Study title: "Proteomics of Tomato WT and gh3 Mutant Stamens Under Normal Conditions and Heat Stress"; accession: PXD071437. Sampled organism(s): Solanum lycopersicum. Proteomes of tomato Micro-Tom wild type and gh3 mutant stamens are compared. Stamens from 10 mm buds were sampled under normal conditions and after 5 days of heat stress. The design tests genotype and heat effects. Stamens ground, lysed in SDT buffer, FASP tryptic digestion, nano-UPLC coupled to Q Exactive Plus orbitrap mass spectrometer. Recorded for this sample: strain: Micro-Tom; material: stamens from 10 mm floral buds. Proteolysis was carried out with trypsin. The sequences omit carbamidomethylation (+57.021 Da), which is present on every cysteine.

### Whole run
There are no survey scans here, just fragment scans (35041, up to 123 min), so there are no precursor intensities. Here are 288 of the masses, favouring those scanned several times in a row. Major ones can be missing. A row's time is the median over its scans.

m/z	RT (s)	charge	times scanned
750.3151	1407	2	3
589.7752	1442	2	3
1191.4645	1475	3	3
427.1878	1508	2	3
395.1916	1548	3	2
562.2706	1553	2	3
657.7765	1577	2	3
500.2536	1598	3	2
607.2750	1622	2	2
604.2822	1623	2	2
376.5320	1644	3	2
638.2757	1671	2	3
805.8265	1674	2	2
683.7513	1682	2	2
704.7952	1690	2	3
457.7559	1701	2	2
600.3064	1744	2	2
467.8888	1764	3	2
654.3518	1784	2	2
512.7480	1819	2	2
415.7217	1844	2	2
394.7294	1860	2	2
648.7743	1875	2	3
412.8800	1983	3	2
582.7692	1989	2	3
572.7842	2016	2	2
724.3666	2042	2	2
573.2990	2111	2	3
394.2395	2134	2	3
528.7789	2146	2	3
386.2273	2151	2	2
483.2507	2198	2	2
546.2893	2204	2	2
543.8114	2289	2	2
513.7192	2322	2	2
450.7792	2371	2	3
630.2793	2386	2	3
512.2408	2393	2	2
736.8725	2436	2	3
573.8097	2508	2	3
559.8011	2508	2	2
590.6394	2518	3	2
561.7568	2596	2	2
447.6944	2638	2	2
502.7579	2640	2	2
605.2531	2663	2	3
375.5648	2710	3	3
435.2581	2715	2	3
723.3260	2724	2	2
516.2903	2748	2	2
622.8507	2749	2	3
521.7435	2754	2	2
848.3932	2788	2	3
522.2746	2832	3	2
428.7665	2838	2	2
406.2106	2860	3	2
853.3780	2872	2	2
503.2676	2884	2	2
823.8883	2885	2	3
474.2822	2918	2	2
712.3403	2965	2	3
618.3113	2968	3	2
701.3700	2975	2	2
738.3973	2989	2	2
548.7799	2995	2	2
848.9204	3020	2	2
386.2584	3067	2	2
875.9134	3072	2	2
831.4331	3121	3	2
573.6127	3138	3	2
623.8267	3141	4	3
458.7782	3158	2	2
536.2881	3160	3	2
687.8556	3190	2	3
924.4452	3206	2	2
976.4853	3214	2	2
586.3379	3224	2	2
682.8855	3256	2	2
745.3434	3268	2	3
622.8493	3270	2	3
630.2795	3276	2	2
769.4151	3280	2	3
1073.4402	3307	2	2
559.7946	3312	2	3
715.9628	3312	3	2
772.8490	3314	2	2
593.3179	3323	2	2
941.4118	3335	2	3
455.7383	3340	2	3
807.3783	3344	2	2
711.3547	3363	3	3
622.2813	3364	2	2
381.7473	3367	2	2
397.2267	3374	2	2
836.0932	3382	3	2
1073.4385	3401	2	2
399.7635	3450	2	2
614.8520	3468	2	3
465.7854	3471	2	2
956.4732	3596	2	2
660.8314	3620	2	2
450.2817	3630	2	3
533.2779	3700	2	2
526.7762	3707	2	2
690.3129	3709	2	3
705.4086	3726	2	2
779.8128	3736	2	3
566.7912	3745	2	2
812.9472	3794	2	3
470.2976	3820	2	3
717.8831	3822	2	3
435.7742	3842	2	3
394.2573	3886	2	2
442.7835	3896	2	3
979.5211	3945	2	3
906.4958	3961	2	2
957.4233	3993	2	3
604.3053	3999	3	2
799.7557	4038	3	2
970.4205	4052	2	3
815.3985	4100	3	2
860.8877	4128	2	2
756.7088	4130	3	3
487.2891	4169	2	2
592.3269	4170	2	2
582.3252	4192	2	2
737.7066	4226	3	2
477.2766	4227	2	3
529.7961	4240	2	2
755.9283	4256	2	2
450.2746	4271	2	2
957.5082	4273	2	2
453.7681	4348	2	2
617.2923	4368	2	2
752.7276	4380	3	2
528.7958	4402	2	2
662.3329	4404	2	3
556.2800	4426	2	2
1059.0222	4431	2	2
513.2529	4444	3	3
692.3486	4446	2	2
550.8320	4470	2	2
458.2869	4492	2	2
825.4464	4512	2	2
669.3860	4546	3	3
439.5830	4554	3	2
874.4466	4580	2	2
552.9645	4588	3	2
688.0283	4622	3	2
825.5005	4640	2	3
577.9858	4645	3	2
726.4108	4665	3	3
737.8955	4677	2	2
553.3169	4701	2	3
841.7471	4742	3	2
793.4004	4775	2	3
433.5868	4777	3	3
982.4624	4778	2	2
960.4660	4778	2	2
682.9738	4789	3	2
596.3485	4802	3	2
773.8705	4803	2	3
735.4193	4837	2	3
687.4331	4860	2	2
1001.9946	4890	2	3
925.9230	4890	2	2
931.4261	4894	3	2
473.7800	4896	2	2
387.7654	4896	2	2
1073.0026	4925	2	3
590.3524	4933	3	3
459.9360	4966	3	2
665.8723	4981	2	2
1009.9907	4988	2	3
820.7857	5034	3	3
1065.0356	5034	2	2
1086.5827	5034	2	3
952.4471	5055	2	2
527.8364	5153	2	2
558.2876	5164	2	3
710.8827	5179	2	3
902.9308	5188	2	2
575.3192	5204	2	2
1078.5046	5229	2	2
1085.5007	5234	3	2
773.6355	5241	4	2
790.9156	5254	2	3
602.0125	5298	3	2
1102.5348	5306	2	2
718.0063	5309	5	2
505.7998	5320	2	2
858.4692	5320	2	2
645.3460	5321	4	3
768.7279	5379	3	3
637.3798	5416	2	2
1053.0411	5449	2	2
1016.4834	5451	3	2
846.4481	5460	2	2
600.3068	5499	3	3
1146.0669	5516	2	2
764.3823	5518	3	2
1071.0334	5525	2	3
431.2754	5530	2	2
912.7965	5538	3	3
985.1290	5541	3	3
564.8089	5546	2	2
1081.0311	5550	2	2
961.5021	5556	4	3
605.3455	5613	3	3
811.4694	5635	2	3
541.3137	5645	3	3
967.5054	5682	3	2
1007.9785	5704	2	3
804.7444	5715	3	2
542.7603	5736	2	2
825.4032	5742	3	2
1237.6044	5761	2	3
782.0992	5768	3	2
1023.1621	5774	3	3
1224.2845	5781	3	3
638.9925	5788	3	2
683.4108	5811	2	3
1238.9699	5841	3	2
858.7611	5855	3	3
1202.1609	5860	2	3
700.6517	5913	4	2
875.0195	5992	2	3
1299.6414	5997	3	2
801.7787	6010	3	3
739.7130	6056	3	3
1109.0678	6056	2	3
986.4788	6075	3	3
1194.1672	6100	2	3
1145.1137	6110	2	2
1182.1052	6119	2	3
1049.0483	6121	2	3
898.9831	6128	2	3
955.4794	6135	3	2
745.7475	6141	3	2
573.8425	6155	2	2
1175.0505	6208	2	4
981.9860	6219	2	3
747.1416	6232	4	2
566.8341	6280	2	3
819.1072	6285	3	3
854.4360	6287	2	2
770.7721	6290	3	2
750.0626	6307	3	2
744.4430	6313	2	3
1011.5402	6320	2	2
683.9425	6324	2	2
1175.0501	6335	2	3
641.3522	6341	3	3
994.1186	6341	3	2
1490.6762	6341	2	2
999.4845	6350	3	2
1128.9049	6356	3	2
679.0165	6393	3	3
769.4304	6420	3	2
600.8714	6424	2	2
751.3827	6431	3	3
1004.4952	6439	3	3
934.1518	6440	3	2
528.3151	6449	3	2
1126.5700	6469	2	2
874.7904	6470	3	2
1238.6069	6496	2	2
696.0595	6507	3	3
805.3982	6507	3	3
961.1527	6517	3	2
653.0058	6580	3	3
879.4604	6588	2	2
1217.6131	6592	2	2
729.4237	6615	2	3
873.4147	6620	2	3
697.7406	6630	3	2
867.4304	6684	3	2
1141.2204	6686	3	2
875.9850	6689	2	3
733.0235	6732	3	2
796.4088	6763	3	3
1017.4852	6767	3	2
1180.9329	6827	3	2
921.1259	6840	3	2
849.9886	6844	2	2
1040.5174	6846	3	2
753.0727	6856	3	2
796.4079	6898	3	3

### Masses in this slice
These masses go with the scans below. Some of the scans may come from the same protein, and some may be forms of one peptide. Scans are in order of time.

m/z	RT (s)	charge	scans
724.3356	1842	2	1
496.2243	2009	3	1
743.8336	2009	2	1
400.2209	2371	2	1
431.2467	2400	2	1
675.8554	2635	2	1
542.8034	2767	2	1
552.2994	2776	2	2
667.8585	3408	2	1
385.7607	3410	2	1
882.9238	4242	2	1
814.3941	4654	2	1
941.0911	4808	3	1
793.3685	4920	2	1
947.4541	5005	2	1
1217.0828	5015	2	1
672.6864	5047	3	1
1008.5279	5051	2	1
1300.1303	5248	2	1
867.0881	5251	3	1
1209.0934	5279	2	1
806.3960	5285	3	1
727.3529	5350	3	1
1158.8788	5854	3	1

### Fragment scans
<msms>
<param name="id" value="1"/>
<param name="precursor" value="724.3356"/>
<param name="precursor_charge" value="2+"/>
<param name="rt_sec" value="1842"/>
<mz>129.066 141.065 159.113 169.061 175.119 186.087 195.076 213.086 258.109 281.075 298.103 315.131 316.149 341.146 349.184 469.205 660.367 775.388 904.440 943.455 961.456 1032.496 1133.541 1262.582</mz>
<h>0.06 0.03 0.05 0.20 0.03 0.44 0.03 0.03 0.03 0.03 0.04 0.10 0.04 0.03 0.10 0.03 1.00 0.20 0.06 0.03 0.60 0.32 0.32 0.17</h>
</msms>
Candidate sequences:
#1 GQETAGEDPTLSSR, 99%
Source protein: Fibronectin type III-like domain-containing protein (LOC543515, A0A3Q7EQN7)
Ion assignments: 129.066 is internal-AG; 169.061 is b2-NH3; 175.119 is y1; 186.087 is b2; 213.086 is internal-DP; 258.109 is internal-QE; 298.103 is b3-NH3; 315.131 is b3; 349.184 is y3; 469.205 is b5-H2O; 660.367 is y6; 775.388 is y7; 904.440 is y8; 943.455 is y9-H2O; 961.456 is y9; 1032.496 is y10; 1133.541 is y11; 1262.582 is y12

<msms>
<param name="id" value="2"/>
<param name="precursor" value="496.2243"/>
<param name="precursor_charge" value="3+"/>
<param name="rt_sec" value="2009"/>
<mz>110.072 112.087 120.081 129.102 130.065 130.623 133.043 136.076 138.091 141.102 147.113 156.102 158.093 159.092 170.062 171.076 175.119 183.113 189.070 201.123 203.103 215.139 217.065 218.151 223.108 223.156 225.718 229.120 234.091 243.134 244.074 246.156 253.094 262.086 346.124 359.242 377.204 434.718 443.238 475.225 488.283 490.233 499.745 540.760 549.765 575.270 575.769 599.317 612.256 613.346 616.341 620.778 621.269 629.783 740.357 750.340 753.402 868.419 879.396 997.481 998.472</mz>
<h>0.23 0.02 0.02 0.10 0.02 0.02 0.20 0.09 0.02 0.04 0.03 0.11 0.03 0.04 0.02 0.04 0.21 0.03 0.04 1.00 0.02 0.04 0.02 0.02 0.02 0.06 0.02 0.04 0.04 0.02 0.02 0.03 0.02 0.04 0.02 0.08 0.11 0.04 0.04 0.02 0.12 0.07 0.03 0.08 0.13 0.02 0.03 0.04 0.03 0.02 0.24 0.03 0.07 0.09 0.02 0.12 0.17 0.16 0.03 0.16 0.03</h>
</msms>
Candidate sequences:
#1 DICTEDHQELAR, 99%
Source protein: Fibronectin type III-like domain-containing protein (LOC543515, A0A3Q7EQN7)
Ion assignments: 110.072 is imm H; 112.087 is imm R-NH3; 133.043 is imm C(cam); 158.093 is y1-NH3; 175.119 is y1; 201.123 is a2; 215.139 is internal-EL-CO; 229.120 is b2; 234.091 is internal-CT-CO; 243.134 is internal-EL; 244.074 is internal-CT-H2O; 246.156 is y2; 253.094 is internal-DH; 262.086 is internal-CT; 346.124 is internal-TED; 359.242 is y3; 377.204 is y6++; 434.718 is y7++; 488.283 is y4; 490.233 is y8-H2O++; 540.760 is y9-H2O++; 549.765 is y9++; 599.317 is y5-NH3; 612.256 is b10-H2O++; 616.341 is y5; 620.778 is y10-H2O++; 621.269 is b10++; 629.783 is y10++; 753.402 is y6; 868.419 is y7; 997.481 is y8

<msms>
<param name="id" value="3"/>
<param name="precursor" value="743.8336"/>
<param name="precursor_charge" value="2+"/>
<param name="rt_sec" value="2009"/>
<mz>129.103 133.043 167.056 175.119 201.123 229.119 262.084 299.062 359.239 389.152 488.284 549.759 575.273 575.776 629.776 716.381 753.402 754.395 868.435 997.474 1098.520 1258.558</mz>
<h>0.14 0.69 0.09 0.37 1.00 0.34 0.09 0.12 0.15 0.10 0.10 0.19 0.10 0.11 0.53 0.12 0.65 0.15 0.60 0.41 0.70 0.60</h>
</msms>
The same neutral mass as scan 2, in a different charge state and at about the same time. Shared peaks include scan 2's y1, y3, y4, y6, y7, y8, y9++ and y10++.
Candidate sequences:
#1 DICTEDHQELAR, 99%
Source protein: Fibronectin type III-like domain-containing protein (LOC543515, A0A3Q7EQN7)
Ion assignments: 133.043 is imm C(cam); 175.119 is y1; 201.123 is a2; 229.119 is b2; 262.084 is internal-CT; 359.239 is y3; 389.152 is b3; 488.284 is y4; 549.759 is y9++; 629.776 is y10++; 753.402 is y6; 868.435 is y7; 997.474 is y8; 1098.520 is y9; 1258.558 is y10

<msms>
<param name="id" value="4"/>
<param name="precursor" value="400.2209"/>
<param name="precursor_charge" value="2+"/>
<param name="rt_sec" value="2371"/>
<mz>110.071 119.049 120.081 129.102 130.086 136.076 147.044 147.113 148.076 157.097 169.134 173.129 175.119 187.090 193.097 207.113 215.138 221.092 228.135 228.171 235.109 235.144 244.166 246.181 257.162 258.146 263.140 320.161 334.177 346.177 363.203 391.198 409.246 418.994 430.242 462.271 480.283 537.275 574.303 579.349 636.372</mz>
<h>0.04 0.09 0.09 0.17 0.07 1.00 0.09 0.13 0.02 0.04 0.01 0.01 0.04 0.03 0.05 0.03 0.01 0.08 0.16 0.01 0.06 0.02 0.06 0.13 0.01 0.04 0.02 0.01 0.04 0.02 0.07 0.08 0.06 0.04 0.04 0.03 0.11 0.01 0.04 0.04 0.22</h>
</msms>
Candidate sequences:
#1 YGVAYVK, 99%
Source protein: Fibronectin type III-like domain-containing protein (LOC543515, A0A3Q7EQN7)
Ion assignments: 129.102 is y1-H2O; 130.086 is y1-NH3; 136.076 is imm Y; 147.113 is y1; 157.097 is internal-GV; 193.097 is a2; 207.113 is internal-AY-CO; 221.092 is b2; 228.135 is internal-GVA; 228.171 is y2-H2O; 235.109 is internal-AY; 235.144 is internal-YV-CO; 246.181 is y2; 263.140 is internal-YV; 320.161 is b3; 334.177 is internal-VAY; 363.203 is a4; 391.198 is b4; 409.246 is y3; 462.271 is y4-H2O; 480.283 is y4; 579.349 is y5; 636.372 is y6

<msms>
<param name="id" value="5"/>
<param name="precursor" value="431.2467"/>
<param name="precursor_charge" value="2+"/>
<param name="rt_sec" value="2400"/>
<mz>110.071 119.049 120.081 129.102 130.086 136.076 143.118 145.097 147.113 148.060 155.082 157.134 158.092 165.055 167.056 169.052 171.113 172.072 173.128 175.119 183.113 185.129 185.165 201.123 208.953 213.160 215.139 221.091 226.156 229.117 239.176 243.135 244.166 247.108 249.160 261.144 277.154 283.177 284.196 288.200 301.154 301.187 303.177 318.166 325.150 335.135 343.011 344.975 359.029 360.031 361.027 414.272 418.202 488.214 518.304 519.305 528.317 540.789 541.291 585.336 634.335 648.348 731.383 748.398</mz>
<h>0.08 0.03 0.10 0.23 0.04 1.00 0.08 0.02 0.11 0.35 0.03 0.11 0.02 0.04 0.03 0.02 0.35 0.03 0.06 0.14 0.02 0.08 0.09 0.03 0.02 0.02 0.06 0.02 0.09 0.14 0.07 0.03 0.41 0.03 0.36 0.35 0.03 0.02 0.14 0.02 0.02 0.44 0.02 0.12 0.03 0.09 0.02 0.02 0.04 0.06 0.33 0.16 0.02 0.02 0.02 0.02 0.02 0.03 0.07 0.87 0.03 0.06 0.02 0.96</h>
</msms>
Candidate sequences:
#1 IYGNLGPK, 50%
#2 LYGNLGPK, 50%
Source protein: Fibronectin type III-like domain-containing protein (LOC543515, A0A3Q7EQN7)
Ion assignments for the first candidate: 129.102 is y1-H2O; 130.086 is y1-NH3; 136.076 is imm Y; 143.118 is internal-LG-CO; 147.113 is y1; 155.082 is internal-GP; 171.113 is internal-LG; 172.072 is internal-GN; 221.091 is internal-YG; 226.156 is y2-H2O; 244.166 is y2; 249.160 is a2; 277.154 is b2; 283.177 is y3-H2O; 301.187 is y3; 335.135 is internal-YGN; 414.272 is y4; 528.317 is y5; 585.336 is y6; 748.398 is y7

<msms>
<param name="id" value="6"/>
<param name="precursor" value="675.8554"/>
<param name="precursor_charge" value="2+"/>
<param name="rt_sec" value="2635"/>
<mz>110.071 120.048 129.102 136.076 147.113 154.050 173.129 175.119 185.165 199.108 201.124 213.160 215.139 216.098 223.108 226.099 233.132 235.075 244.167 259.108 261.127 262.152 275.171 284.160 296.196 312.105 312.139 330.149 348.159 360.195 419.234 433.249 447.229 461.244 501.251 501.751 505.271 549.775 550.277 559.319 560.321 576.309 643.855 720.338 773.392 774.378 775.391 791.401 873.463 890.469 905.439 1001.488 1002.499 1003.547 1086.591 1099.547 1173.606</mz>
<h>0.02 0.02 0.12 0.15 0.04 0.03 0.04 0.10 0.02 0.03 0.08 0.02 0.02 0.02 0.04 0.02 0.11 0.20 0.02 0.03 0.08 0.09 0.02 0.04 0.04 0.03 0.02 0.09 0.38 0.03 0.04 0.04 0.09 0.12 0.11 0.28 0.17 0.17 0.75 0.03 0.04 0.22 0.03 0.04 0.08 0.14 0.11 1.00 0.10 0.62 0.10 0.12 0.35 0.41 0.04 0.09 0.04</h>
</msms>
Candidate sequences:
#1 ISM[Oxidation]LVNTAGSVSR, 99%
Source protein: Fibronectin type III-like domain-containing protein (LOC543515, A0A3Q7EQN7)
Ion assignments: 173.129 is a2; 175.119 is y1; 185.165 is internal-LV-CO; 201.124 is b2; 213.160 is internal-LV; 216.098 is internal-NT; 233.132 is internal-M[Oxidation]L-CO; 235.075 is internal-SM[Oxidation]; 261.127 is internal-M[Oxidation]L; 262.152 is y2; 284.160 is b3-CH4SO; 330.149 is b3-H2O; 348.159 is b3; 360.195 is internal-M[Oxidation]LV; 433.249 is a4; 447.229 is internal-SM[Oxidation]LV; 461.244 is b4; 505.271 is y5; 576.309 is y6; 643.855 is precursor-CH4SO++; 773.392 is y8-H2O; 774.378 is y8-NH3; 775.391 is b7; 791.401 is y8; 890.469 is y9; 1003.547 is y10; 1086.591 is y11-CH4SO

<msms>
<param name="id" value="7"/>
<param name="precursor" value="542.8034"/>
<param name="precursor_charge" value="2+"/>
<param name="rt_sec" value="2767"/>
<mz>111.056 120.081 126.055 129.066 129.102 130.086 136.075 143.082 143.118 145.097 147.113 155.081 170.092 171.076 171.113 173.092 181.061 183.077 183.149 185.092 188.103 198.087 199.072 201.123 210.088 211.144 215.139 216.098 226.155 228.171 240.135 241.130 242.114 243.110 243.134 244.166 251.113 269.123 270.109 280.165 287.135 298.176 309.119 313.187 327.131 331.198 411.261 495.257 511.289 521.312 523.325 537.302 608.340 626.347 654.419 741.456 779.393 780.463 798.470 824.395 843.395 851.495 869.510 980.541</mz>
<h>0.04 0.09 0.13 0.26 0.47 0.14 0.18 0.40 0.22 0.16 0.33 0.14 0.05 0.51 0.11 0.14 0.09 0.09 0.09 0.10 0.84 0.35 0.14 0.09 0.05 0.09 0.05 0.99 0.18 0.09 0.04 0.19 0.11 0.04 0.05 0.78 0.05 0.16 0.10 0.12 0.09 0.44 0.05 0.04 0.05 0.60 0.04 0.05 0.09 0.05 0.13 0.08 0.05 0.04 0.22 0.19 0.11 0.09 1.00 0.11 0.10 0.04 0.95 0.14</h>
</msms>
Candidate sequences:
#1 NTAGSLPLSPK, 99%
Source protein: Fibronectin type III-like domain-containing protein (LOC543515, A0A3Q7EQN7)
Ion assignments: 129.066 is internal-AG; 129.102 is y1-H2O; 130.086 is y1-NH3; 145.097 is internal-TA-CO; 147.113 is y1; 155.081 is internal-TA-H2O; 173.092 is internal-TA; 183.149 is internal-LP-CO; 185.092 is internal-SP; 188.103 is a2; 198.087 is b2-H2O; 199.072 is b2-NH3; 201.123 is internal-SL; 211.144 is internal-LP; 216.098 is b2; 226.155 is y2-H2O; 244.166 is y2; 269.123 is b3-H2O; 270.109 is b3-NH3; 280.165 is internal-SLP-H2O; 287.135 is b3; 298.176 is internal-SLP; 313.187 is y3-H2O; 327.131 is b4-NH3; 331.198 is y3; 411.261 is internal-SLPL; 523.325 is y5-H2O; 654.419 is y6; 741.456 is y7; 780.463 is y8-H2O; 798.470 is y8; 851.495 is y9-H2O; 869.510 is y9

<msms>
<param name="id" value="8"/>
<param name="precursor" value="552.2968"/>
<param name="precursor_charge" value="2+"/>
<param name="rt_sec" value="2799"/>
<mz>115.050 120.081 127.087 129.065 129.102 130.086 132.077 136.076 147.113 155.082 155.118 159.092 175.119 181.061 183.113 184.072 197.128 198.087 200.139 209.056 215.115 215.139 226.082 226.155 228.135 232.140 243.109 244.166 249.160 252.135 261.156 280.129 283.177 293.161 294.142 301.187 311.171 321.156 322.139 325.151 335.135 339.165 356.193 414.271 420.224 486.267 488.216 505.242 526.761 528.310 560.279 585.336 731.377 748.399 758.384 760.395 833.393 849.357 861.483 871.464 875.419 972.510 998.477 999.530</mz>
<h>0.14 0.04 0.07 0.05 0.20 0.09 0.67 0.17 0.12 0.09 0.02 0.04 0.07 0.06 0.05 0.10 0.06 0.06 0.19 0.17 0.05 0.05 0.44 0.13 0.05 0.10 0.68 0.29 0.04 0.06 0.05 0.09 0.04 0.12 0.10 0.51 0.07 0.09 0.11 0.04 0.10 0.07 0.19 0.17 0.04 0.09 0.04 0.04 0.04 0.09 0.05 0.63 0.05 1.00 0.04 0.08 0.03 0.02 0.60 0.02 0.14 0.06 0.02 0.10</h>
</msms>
Candidate sequences:
#1 NQLYGNLGPK, 99%
Source protein: Fibronectin type III-like domain-containing protein (LOC543515, A0A3Q7EQN7)
Ion assignments: 127.087 is internal-GP-CO; 129.102 is y1-H2O; 130.086 is y1-NH3; 136.076 is imm Y; 147.113 is y1; 155.082 is internal-GP; 200.139 is internal-NL-CO; 215.115 is a2; 226.082 is b2-NH3; 226.155 is y2-H2O; 228.135 is internal-NL; 243.109 is b2; 244.166 is y2; 283.177 is y3-H2O; 301.187 is y3; 335.135 is internal-YGN; 339.165 is b3-NH3; 356.193 is b3; 414.271 is y4; 528.310 is y5; 585.336 is y6; 731.377 is y7-NH3; 748.399 is y7; 861.483 is y8; 972.510 is y9-NH3

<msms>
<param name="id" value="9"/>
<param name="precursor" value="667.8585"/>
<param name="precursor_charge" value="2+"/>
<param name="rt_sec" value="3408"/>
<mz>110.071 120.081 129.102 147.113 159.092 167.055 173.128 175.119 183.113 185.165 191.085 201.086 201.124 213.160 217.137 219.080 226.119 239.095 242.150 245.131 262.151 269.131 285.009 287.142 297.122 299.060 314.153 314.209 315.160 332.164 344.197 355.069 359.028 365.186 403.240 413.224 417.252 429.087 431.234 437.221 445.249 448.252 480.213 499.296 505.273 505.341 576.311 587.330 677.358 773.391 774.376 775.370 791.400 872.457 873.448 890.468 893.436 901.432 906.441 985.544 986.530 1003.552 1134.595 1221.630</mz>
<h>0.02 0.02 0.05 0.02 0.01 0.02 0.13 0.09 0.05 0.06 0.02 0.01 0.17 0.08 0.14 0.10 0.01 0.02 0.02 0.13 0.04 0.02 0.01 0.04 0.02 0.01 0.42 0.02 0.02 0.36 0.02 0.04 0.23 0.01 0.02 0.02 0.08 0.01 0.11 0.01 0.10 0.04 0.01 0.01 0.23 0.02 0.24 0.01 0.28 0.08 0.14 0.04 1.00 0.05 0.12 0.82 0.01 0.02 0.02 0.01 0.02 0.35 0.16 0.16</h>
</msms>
Relative to scan 6, this peptide measures about 15.99 Da lighter. Shared peaks include that scan's b2, y1, y2, y5, y6, y8, y9 and y10. Shifted by that mass: that scan's b3 to 332.164, b4 to 445.249.
Candidate sequences:
#1 ISMLVNTAGSVSR, 99%
Source protein: Fibronectin type III-like domain-containing protein (LOC543515, A0A3Q7EQN7)
Ion assignments: 173.128 is a2; 175.119 is y1; 183.113 is b2-H2O; 185.165 is internal-LV-CO; 191.085 is internal-SM-CO; 201.124 is b2; 213.160 is internal-LV; 217.137 is internal-ML-CO; 219.080 is internal-SM; 245.131 is internal-ML; 262.151 is y2; 314.153 is b3-H2O; 332.164 is b3; 344.197 is y3-NH3; 417.252 is a4; 431.234 is internal-SMLV; 437.221 is y9-NH3++; 445.249 is b4; 448.252 is y4; 505.273 is y5; 576.311 is y6; 677.358 is y7; 773.391 is y8-H2O; 774.376 is y8-NH3; 791.400 is y8; 872.457 is y9-H2O; 873.448 is y9-NH3; 890.468 is y9; 985.544 is y10-H2O; 986.530 is y10-NH3; 1003.552 is y10; 1134.595 is y11; 1221.630 is y12

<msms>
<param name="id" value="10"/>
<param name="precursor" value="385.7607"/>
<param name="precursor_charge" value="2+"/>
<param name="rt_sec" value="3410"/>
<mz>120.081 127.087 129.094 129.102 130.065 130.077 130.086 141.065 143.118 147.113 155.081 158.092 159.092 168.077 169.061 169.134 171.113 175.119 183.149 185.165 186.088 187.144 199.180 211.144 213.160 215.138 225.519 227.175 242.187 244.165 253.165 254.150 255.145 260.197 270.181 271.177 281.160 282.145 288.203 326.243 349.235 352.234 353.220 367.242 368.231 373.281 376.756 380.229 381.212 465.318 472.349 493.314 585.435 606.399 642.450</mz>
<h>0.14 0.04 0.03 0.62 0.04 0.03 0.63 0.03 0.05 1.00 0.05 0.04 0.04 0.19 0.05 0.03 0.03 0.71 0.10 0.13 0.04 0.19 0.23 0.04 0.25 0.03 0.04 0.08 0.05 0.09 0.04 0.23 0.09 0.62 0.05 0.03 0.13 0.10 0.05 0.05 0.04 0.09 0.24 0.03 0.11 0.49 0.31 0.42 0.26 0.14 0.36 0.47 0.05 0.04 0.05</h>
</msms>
Candidate sequences:
#1 QGIVLLK, 99%
Source protein: Fibronectin type III-like domain-containing protein (LOC543515, A0A3Q7EQN7)
Ion assignments: 129.102 is y1-H2O; 130.086 is y1-NH3; 143.118 is internal-GI-CO; 147.113 is y1; 158.092 is a2; 168.077 is b2-H2O; 169.061 is b2-NH3; 171.113 is internal-GI; 185.165 is internal-IV-CO; 186.088 is b2; 199.180 is internal-LL-CO; 213.160 is internal-IV; 227.175 is internal-LL; 242.187 is y2-H2O; 260.197 is y2; 270.181 is internal-GIV; 271.177 is a3; 281.160 is b3-H2O; 282.145 is b3-NH3; 326.243 is internal-IVL; 373.281 is y3; 376.756 is precursor-H2O++; 380.229 is b4-H2O; 381.212 is b4-NH3; 472.349 is y4; 493.314 is b5-H2O; 585.435 is y5; 606.399 is b6-H2O; 642.450 is y6

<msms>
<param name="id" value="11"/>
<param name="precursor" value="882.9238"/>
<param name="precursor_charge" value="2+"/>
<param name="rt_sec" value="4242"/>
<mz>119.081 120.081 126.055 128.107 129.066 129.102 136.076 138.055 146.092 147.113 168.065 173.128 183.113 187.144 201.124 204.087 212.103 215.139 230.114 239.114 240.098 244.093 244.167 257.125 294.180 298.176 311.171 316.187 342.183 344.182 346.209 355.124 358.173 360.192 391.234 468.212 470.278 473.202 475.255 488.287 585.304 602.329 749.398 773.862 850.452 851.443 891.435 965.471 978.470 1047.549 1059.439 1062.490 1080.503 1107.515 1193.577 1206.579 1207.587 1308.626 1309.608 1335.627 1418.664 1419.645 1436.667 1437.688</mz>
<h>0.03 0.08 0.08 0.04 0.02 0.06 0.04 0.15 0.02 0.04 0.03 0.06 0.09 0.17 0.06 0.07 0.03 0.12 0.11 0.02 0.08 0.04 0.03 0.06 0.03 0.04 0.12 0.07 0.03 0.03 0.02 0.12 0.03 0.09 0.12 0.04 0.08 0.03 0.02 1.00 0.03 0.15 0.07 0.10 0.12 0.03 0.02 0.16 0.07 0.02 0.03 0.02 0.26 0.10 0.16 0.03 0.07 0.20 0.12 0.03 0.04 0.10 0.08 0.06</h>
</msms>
Candidate sequences:
#1 VTQQDLDDTFNPPFK, 99%
Source protein: Fibronectin type III-like domain-containing protein (LOC543515, A0A3Q7EQN7)
Ion assignments: 120.081 is imm F; 129.102 is y1-H2O; 147.113 is y1; 173.128 is a2; 183.113 is b2-H2O; 201.124 is b2; 212.103 is internal-NP; 230.114 is internal-TQ; 244.093 is internal-QD; 257.125 is internal-QQ; 294.180 is y2; 311.171 is b3-H2O; 342.183 is internal-PPF; 358.173 is internal-TQQ; 391.234 is y3; 470.278 is y4-H2O; 473.202 is internal-TQQD; 488.287 is y4; 585.304 is y5-NH3; 602.329 is y5; 749.398 is y6; 773.862 is y13-H2O++; 850.452 is y7; 965.471 is y8; 1062.490 is y9-H2O; 1080.503 is y9; 1193.577 is y10; 1308.626 is y11; 1418.664 is y12-H2O; 1419.645 is y12-NH3; 1436.667 is y12

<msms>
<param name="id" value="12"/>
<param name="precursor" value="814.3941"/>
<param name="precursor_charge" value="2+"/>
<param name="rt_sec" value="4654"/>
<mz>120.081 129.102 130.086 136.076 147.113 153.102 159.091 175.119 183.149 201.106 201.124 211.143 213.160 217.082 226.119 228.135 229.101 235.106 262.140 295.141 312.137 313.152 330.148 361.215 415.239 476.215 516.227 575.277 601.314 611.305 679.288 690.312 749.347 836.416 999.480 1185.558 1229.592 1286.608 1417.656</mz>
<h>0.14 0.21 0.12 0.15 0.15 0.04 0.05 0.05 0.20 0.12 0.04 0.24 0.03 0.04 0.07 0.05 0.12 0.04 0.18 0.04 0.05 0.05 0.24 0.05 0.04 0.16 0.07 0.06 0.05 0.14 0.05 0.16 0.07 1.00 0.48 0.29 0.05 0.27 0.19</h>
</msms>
Candidate sequences:
#1 LPMTWYPQSYVDK, 99%
Source protein: Fibronectin type III-like domain-containing protein (LOC543515, A0A3Q7EQN7)
Ion assignments: 129.102 is y1-H2O; 130.086 is y1-NH3; 136.076 is imm Y; 147.113 is y1; 159.091 is imm W; 183.149 is a2; 201.106 is internal-PM-CO; 211.143 is b2; 226.119 is internal-PQ; 229.101 is internal-PM; 262.140 is y2; 295.141 is internal-PQS-H2O; 312.137 is internal-PMT-H2O; 313.152 is internal-PQS; 330.148 is internal-PMT; 476.215 is internal-YPQS; 516.227 is internal-PMTW; 611.305 is y5; 679.288 is internal-PMTWY; 690.312 is internal-PQSYVD; 749.347 is y12-NH3++; 836.416 is y7; 999.480 is y8; 1185.558 is y9; 1286.608 is y10; 1417.656 is y11

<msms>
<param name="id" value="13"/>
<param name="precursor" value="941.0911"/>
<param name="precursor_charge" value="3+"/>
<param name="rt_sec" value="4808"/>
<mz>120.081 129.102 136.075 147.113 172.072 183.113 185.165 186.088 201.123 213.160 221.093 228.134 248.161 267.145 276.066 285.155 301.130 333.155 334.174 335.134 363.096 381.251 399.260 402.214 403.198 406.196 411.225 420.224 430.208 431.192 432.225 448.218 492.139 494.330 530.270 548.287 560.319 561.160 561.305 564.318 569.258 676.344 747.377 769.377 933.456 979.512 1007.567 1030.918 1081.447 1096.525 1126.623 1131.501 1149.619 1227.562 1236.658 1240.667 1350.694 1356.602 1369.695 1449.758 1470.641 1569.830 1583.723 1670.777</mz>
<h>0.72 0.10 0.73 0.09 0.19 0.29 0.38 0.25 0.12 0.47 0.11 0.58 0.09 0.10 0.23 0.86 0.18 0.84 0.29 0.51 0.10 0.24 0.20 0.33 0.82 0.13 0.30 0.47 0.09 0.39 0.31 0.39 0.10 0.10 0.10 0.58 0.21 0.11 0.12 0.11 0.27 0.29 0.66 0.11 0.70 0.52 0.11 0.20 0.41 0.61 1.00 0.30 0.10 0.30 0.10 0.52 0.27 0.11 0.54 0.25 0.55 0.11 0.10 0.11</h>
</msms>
Candidate sequences:
#1 LNGYIVTDCDSLNEMYWAQHYTK, 99%
Source protein: Fibronectin type III-like domain-containing protein (LOC543515, A0A3Q7EQN7)
Ion assignments: 129.102 is y1-H2O; 136.075 is imm Y; 147.113 is y1; 172.072 is internal-NG; 183.113 is internal-VT-H2O; 185.165 is internal-IV-CO; 201.123 is internal-VT; 213.160 is internal-IV; 221.093 is internal-GY; 228.134 is b2; 248.161 is y2; 267.145 is b3-H2O; 276.066 is internal-DC; 285.155 is b3; 301.130 is internal-HY; 334.174 is internal-GYI; 335.134 is internal-NGY; 363.096 is internal-CDS; 411.225 is y3; 420.224 is a4; 430.208 is b4-H2O; 431.192 is b4-NH3; 448.218 is b4; 492.139 is internal-TDCD; 530.270 is y4-H2O; 548.287 is y4; 561.305 is b5; 676.344 is y5; 747.377 is y6; 933.456 is y7; 1030.918 is y16++; 1081.447 is y17++; 1096.525 is y8; 1227.562 is y9; 1356.602 is y10; 1470.641 is y11; 1583.723 is y12; 1670.777 is y13

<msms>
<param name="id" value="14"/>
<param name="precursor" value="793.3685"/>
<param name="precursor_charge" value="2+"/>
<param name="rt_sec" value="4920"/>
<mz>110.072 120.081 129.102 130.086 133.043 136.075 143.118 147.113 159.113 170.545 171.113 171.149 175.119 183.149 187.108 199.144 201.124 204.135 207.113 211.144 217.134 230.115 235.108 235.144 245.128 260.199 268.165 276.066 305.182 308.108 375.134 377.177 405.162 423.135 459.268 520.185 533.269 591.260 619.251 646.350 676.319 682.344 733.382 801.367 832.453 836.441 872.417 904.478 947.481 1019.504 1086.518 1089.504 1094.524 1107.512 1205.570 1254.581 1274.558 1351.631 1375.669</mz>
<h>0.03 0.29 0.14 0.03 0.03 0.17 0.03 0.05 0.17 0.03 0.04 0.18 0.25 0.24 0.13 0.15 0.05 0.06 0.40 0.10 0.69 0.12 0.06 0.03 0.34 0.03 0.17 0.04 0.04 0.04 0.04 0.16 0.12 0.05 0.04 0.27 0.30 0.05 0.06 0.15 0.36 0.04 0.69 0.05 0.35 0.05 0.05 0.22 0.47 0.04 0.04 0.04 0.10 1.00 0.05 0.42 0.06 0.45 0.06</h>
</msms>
Candidate sequences:
#1 SFPFCDVSLGVSDR, 99%
Source protein: Fibronectin type III-like domain-containing protein (LOC543515, A0A3Q7EQN7)
Ion assignments: 120.081 is imm F; 133.043 is imm C(cam); 143.118 is internal-LG-CO; 159.113 is internal-VS-CO; 171.113 is internal-LG; 175.119 is y1; 187.108 is internal-VS; 201.124 is internal-SL; 207.113 is a2; 217.134 is internal-FP-CO; 235.108 is b2; 245.128 is internal-FP; 276.066 is internal-CD; 308.108 is internal-FC; 375.134 is internal-CDV; 377.177 is y3; 405.162 is internal-PFC; 423.135 is internal-FCD; 520.185 is internal-PFCD; 533.269 is y5; 619.251 is internal-PFCDV; 646.350 is y6; 676.319 is y12++; 733.382 is y7; 832.453 is y8; 947.481 is y9; 1089.504 is y10-H2O; 1107.512 is y10; 1254.581 is y11; 1351.631 is y12

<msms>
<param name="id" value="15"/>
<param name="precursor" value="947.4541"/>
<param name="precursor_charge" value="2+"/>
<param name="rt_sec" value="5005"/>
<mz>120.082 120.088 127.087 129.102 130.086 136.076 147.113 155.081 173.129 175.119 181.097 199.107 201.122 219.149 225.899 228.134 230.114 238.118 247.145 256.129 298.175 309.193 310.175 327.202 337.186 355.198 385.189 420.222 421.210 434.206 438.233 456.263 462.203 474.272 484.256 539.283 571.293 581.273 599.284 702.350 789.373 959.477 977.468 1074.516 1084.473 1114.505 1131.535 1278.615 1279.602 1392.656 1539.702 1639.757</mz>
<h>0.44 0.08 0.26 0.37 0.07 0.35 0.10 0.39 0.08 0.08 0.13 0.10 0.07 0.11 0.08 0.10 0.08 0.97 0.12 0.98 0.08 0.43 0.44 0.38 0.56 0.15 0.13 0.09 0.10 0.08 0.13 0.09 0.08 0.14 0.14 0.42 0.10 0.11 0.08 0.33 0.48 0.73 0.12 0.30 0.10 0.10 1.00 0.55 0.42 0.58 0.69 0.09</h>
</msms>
Candidate sequences:
#1 GPTVFNFGDGLSYTQYK, 99%
Source protein: Fibronectin type III-like domain-containing protein (LOC543515, A0A3Q7EQN7)
Ion assignments: 120.082 is imm F; 127.087 is a2; 129.102 is y1-H2O; 130.086 is y1-NH3; 136.076 is imm Y; 147.113 is y1; 155.081 is b2; 173.129 is internal-TV-CO; 181.097 is internal-PT-H2O; 199.107 is internal-PT; 201.122 is internal-TV; 219.149 is internal-VF-CO; 228.134 is a3; 230.114 is internal-TQ; 238.118 is b3-H2O; 247.145 is internal-VF; 256.129 is b3; 298.175 is internal-PTV; 310.175 is y2; 327.202 is a4; 337.186 is b4-H2O; 355.198 is b4; 420.222 is y3-H2O; 421.210 is y3-NH3; 438.233 is y3; 484.256 is b5-H2O; 539.283 is y4; 599.284 is b6-NH3; 702.350 is y5; 789.373 is y6; 959.477 is y8; 1074.516 is y9; 1114.505 is y10-NH3; 1131.535 is y10; 1278.615 is y11; 1392.656 is y12; 1539.702 is y13

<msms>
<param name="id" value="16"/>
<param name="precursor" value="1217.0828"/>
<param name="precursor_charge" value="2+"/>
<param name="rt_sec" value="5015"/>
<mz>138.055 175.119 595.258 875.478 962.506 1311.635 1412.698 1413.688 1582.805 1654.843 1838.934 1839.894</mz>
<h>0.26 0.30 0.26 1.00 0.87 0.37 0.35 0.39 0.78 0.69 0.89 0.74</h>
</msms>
Candidate sequences:
#1 AM[Oxidation]YNVGQAGLTYWSPNVNIYR, 90%
Source protein: Fibronectin type III-like domain-containing protein (LOC543515, A0A3Q7EQN7)
Ion assignments: 175.119 is y1; 595.258 is b5; 875.478 is y7; 962.506 is y8; 1311.635 is y10; 1412.698 is y11; 1582.805 is y13; 1838.934 is y16

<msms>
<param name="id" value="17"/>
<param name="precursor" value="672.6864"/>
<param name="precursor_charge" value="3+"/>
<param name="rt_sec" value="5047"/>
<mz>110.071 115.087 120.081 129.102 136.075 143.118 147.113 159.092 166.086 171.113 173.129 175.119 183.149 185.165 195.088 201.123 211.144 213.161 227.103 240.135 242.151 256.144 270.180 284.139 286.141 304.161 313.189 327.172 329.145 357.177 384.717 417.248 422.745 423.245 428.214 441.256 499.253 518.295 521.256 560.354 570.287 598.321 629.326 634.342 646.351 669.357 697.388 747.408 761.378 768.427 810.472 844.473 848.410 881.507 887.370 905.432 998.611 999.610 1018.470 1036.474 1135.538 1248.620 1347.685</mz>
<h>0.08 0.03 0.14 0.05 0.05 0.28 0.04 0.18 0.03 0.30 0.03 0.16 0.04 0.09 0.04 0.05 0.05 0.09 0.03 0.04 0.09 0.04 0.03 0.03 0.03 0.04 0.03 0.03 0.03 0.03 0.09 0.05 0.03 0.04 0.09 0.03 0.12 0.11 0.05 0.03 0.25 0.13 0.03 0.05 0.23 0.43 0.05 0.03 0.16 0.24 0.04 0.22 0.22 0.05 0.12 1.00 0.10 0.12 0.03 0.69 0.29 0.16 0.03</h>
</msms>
Candidate sequences:
#1 VAAAADAVVLVMGSDQTIER, 99%
Source protein: Fibronectin type III-like domain-containing protein (LOC543515, A0A3Q7EQN7)
Ion assignments: 143.118 is a2; 171.113 is b2; 175.119 is y1; 185.165 is internal-VL-CO; 213.161 is internal-VL; 242.151 is b3; 270.180 is internal-AVV; 286.141 is internal-DAV; 304.161 is y2; 313.189 is b4; 329.145 is internal-AAAD; 357.177 is internal-ADAV; 417.248 is y3; 499.253 is b6; 518.295 is y4; 570.287 is b7; 629.326 is y5-NH3; 646.351 is y5; 669.357 is b8; 761.378 is y6; 768.427 is b9; 848.410 is y7; 881.507 is b10; 905.432 is y8; 1018.470 is y9-H2O; 1036.474 is y9; 1135.538 is y10; 1248.620 is y11; 1347.685 is y12

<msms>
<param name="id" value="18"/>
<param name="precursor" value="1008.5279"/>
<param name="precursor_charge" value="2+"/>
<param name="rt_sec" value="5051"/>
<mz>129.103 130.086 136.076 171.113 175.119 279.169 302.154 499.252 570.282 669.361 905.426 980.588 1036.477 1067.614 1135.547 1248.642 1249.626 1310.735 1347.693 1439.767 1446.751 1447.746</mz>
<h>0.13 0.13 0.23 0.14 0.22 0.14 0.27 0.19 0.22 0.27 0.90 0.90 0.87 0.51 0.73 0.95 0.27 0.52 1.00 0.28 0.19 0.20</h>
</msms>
The same neutral mass as scan 17, in a different charge state and at about the same time. Recurring here: scan 17's b7, b8, y1, y8, y9, y10, y11 and y12.
Candidate sequences:
#1 VAAAADAVVLVMGSDQTIER, 90%
Source protein: Fibronectin type III-like domain-containing protein (LOC543515, A0A3Q7EQN7)
Ion assignments: 171.113 is b2; 175.119 is y1; 499.252 is b6; 570.282 is b7; 669.361 is b8; 905.426 is y8; 980.588 is b11; 1036.477 is y9; 1135.547 is y10; 1248.642 is y11; 1347.693 is y12; 1446.751 is y13; 1447.746 is y13 iso1

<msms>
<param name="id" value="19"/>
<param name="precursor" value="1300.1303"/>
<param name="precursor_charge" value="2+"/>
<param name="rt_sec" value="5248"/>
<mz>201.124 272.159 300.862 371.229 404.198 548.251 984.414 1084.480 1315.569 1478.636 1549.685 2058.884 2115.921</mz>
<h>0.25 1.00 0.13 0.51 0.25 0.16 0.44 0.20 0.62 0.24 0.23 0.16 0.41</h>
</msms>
Candidate sequences:
#1 SLAVIGPNANLAYTMVGSYEGSPCK, 90%
Source protein: Fibronectin type III-like domain-containing protein (LOC543515, A0A3Q7EQN7)
Ion assignments: 201.124 is b2; 272.159 is b3; 371.229 is b4; 404.198 is y3; 548.251 is y5; 984.414 is y9; 1315.569 is y12; 1478.636 is y13; 1549.685 is y14

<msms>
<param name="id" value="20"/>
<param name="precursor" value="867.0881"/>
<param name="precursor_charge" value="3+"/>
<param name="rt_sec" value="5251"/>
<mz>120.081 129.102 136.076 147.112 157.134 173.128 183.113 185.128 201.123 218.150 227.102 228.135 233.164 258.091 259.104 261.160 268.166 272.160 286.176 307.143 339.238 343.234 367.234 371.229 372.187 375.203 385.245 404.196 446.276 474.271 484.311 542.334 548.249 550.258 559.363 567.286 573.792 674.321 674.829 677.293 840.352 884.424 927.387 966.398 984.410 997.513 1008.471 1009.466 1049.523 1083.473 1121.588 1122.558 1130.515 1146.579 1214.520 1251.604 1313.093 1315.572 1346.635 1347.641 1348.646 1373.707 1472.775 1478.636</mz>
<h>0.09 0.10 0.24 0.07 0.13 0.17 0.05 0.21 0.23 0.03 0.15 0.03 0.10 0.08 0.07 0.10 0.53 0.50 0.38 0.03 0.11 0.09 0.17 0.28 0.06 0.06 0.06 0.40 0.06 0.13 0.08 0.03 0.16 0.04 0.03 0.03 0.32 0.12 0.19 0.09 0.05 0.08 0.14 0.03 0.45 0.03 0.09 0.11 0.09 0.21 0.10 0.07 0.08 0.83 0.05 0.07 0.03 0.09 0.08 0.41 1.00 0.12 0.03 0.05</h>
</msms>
The same neutral mass as scan 19, in a different charge state and at about the same time. Recurring here: scan 19's b2, b3, b4, y3, y5, y9, y12 and y13.
Candidate sequences:
#1 SLAVIGPNANLAYTMVGSYEGSPCK, 99%
Source protein: Fibronectin type III-like domain-containing protein (LOC543515, A0A3Q7EQN7)
Ion assignments: 129.102 is y1-H2O; 136.076 is imm Y; 147.112 is y1; 173.128 is a2; 183.113 is b2-H2O; 201.123 is b2; 268.166 is internal-IGP; 272.160 is b3; 307.143 is y2; 343.234 is a4; 367.234 is internal-VIGP; 371.229 is b4; 404.196 is y3; 484.311 is b5; 548.249 is y5; 677.293 is y6; 840.352 is y7; 927.387 is y8; 966.398 is y9-H2O; 984.410 is y9; 1083.473 is y10; 1214.520 is y11; 1315.572 is y12; 1478.636 is y13
Apparently also in the isolation window: IFVGGLPPTLTEEGFR, 2+, precursor 866.97. Ions: 261.160 is b2; 474.271 is b5; 1049.523 is y9; 1146.579 is y10; 1373.707 is y13; 1472.775 is y14

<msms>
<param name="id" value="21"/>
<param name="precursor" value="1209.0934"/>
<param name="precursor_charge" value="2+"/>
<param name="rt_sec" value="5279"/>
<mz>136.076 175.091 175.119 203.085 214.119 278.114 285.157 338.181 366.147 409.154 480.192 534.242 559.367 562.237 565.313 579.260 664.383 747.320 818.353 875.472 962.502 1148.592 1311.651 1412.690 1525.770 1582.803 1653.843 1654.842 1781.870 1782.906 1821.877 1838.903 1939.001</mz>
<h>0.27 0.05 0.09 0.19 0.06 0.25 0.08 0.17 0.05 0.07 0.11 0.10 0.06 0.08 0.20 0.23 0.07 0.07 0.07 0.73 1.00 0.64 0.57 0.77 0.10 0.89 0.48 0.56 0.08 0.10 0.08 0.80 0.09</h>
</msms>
Against scan 16, the neutral mass is about 15.98 Da lighter. Recurring here: scan 16's y1, y7, y8, y10, y11, y13 and y16.
Candidate sequences:
#1 AMYNVGQAGLTYWSPNVNIYR, 99%
Source protein: Fibronectin type III-like domain-containing protein (LOC543515, A0A3Q7EQN7)
Ion assignments: 136.076 is imm Y; 175.091 is a2; 175.119 is y1; 203.085 is b2; 214.119 is internal-NV; 278.114 is internal-YN; 285.157 is internal-VGQ; 338.181 is y2; 366.147 is b3; 409.154 is internal-MYN; 480.192 is b4; 562.237 is b5-NH3; 565.313 is y4; 579.260 is b5; 664.383 is y5; 747.320 is b7-NH3; 818.353 is b8-NH3; 875.472 is y7; 962.502 is y8; 1148.592 is y9; 1311.651 is y10; 1412.690 is y11; 1525.770 is y12; 1582.803 is y13; 1653.843 is y14; 1654.842 is y14 iso1; 1781.870 is y15; 1821.877 is y16-NH3; 1838.903 is y16

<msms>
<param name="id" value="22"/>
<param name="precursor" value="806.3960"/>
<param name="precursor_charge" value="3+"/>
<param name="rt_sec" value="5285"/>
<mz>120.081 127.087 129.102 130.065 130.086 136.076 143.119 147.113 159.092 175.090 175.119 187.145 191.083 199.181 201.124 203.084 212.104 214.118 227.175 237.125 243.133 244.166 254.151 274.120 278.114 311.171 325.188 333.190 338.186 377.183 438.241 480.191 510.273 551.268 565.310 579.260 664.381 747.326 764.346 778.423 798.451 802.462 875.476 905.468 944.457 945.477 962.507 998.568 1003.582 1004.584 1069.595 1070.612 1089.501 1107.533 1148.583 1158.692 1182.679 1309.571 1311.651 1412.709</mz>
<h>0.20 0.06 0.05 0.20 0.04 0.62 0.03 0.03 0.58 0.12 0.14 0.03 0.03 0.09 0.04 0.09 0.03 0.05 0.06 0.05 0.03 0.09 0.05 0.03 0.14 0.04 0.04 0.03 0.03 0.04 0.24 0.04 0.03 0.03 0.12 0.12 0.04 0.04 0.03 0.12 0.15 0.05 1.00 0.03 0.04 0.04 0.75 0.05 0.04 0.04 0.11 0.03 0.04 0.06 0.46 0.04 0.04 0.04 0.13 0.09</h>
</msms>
The same neutral mass as scan 21, in a different charge state and at about the same time. Recurring here: scan 21's y2, y4, y5, y7, y8, y9, y10 and y11.
Candidate sequences:
#1 AMYNVGQAGLTYWSPNVNIYR, 99%
Source protein: Fibronectin type III-like domain-containing protein (LOC543515, A0A3Q7EQN7)
Ion assignments: 136.076 is imm Y; 159.092 is imm W; 175.090 is a2; 175.119 is y1; 203.084 is b2; 212.104 is internal-PN; 214.118 is internal-NV; 274.120 is internal-WS; 278.114 is internal-YN; 311.171 is internal-PNV; 338.186 is y2; 377.183 is internal-YNV; 438.241 is y7++; 480.191 is b4; 551.268 is a5; 565.310 is y4; 579.260 is b5; 664.381 is y5; 764.346 is b7; 778.423 is y6; 875.476 is y7; 945.477 is y8-NH3; 962.507 is y8; 1089.501 is b11-NH3; 1148.583 is y9; 1311.651 is y10; 1412.709 is y11

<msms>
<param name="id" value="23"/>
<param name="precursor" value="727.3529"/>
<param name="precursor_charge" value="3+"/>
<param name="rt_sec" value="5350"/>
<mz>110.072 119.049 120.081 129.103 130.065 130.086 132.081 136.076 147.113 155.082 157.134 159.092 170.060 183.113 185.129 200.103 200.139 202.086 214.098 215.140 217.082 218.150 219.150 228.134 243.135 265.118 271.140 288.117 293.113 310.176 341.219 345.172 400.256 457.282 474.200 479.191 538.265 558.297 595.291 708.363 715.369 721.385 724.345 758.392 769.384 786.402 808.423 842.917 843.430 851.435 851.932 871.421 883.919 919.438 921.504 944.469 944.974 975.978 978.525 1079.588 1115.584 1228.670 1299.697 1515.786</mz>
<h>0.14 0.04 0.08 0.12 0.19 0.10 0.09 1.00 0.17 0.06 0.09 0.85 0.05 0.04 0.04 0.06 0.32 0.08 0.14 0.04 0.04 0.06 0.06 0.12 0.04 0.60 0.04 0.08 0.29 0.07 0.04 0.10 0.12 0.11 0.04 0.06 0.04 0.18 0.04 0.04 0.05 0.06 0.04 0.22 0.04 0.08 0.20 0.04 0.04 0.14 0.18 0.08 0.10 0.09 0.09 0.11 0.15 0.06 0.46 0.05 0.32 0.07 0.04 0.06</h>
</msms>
Candidate sequences:
#1 YEWWSEALHGISYTGPGVK, 99%
Source protein: Fibronectin type III-like domain-containing protein (LOC543515, A0A3Q7EQN7)
Ion assignments: 110.072 is imm H; 129.103 is y1-H2O; 130.086 is y1-NH3; 136.076 is imm Y; 147.113 is y1; 155.082 is internal-GP; 157.134 is internal-AL-CO; 159.092 is imm W; 185.129 is internal-AL; 217.082 is internal-SE; 265.118 is a2; 288.117 is internal-SEA; 293.113 is b2; 400.256 is y4; 457.282 is y5; 474.200 is internal-WSEA; 479.191 is b3; 558.297 is y11++; 721.385 is y7; 758.392 is y15++; 808.423 is y8; 842.917 is y16-NH3++; 851.435 is y16++; 851.932 is y16++ iso1; 921.504 is y9; 944.469 is y17++; 944.974 is y17++ iso1; 978.525 is y10; 1115.584 is y11; 1228.670 is y12; 1299.697 is y13; 1515.786 is y15

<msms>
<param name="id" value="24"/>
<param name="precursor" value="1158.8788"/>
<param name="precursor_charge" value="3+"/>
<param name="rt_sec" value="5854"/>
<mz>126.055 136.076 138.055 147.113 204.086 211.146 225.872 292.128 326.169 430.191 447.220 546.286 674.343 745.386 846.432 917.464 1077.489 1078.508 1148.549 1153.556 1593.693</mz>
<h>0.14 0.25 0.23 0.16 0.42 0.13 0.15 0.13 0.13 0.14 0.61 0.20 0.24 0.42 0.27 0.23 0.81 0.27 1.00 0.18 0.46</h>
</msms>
Candidate sequences:
#1 YTTPLDGLGASVSTVYQQGCDIACATAQVDNAK, 90%
Source protein: Fibronectin type III-like domain-containing protein (LOC543515, A0A3Q7EQN7)
Ion assignments: 136.076 is imm Y; 147.113 is y1; 211.146 is internal-PL; 292.128 is internal-YQ; 326.169 is internal-PLD; 430.191 is y4-NH3; 447.220 is y4; 546.286 is y5; 674.343 is y6; 745.386 is y7; 846.432 is y8; 917.464 is y9; 1077.489 is y10; 1148.549 is y11; 1593.693 is y15

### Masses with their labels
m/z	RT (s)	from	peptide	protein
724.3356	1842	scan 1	GQETAGEDPTLSSR	Fibronectin type III-like domain-containing protein (A0A3Q7EQN7)
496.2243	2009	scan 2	DICTEDHQELAR	Fibronectin type III-like domain-containing protein (A0A3Q7EQN7)
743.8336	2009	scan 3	DICTEDHQELAR	Fibronectin type III-like domain-containing protein (A0A3Q7EQN7)
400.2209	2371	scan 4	YGVAYVK	Fibronectin type III-like domain-containing protein (A0A3Q7EQN7)
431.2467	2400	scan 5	IYGNLGPK (I or L uncertain)	Fibronectin type III-like domain-containing protein (A0A3Q7EQN7)
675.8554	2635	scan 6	ISM[Oxidation]LVNTAGSVSR	Fibronectin type III-like domain-containing protein (A0A3Q7EQN7)
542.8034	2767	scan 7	NTAGSLPLSPK	Fibronectin type III-like domain-containing protein (A0A3Q7EQN7)
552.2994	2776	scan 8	NQLYGNLGPK	Fibronectin type III-like domain-containing protein (A0A3Q7EQN7)
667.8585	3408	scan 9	ISMLVNTAGSVSR	Fibronectin type III-like domain-containing protein (A0A3Q7EQN7)
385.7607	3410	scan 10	QGIVLLK	Fibronectin type III-like domain-containing protein (A0A3Q7EQN7)
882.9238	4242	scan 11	VTQQDLDDTFNPPFK	Fibronectin type III-like domain-containing protein (A0A3Q7EQN7)
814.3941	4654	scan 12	LPMTWYPQSYVDK	Fibronectin type III-like domain-containing protein (A0A3Q7EQN7)
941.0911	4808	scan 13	LNGYIVTDCDSLNEMYWAQHYTK	Fibronectin type III-like domain-containing protein (A0A3Q7EQN7)
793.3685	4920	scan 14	SFPFCDVSLGVSDR	Fibronectin type III-like domain-containing protein (A0A3Q7EQN7)
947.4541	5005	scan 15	GPTVFNFGDGLSYTQYK	Fibronectin type III-like domain-containing protein (A0A3Q7EQN7)
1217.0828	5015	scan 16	AM[Oxidation]YNVGQAGLTYWSPNVNIYR	Fibronectin type III-like domain-containing protein (A0A3Q7EQN7)
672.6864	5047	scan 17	VAAAADAVVLVMGSDQTIER	Fibronectin type III-like domain-containing protein (A0A3Q7EQN7)
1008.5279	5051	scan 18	VAAAADAVVLVMGSDQTIER	Fibronectin type III-like domain-containing protein (A0A3Q7EQN7)
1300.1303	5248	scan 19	SLAVIGPNANLAYTMVGSYEGSPCK	Fibronectin type III-like domain-containing protein (A0A3Q7EQN7)
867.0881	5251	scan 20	SLAVIGPNANLAYTMVGSYEGSPCK	Fibronectin type III-like domain-containing protein (A0A3Q7EQN7)
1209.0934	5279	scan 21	AMYNVGQAGLTYWSPNVNIYR	Fibronectin type III-like domain-containing protein (A0A3Q7EQN7)
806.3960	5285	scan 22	AMYNVGQAGLTYWSPNVNIYR	Fibronectin type III-like domain-containing protein (A0A3Q7EQN7)
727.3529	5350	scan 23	YEWWSEALHGISYTGPGVK	Fibronectin type III-like domain-containing protein (A0A3Q7EQN7)
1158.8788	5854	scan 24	YTTPLDGLGASVSTVYQQGCDIACATAQVDNAK	Fibronectin type III-like domain-containing protein (A0A3Q7EQN7)

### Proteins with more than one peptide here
- Scans 1, 2, 3, 4, 5, 6, 7, 8, 9, 10, 11, 12, 13, 14, 15, 16, 17, 18, 19, 20, 21, 22, 23 and 24: 18 peptides of Fibronectin type III-like domain-containing protein (LOC543515, A0A3Q7EQN7). These scans cover residues 55-68, 82-94, 100-118, 157-177, 184-204, 246-260, 300-322, 385-406, 411-428, 432-489, 491-510, 591-603 and 629-645 of its 778 residues.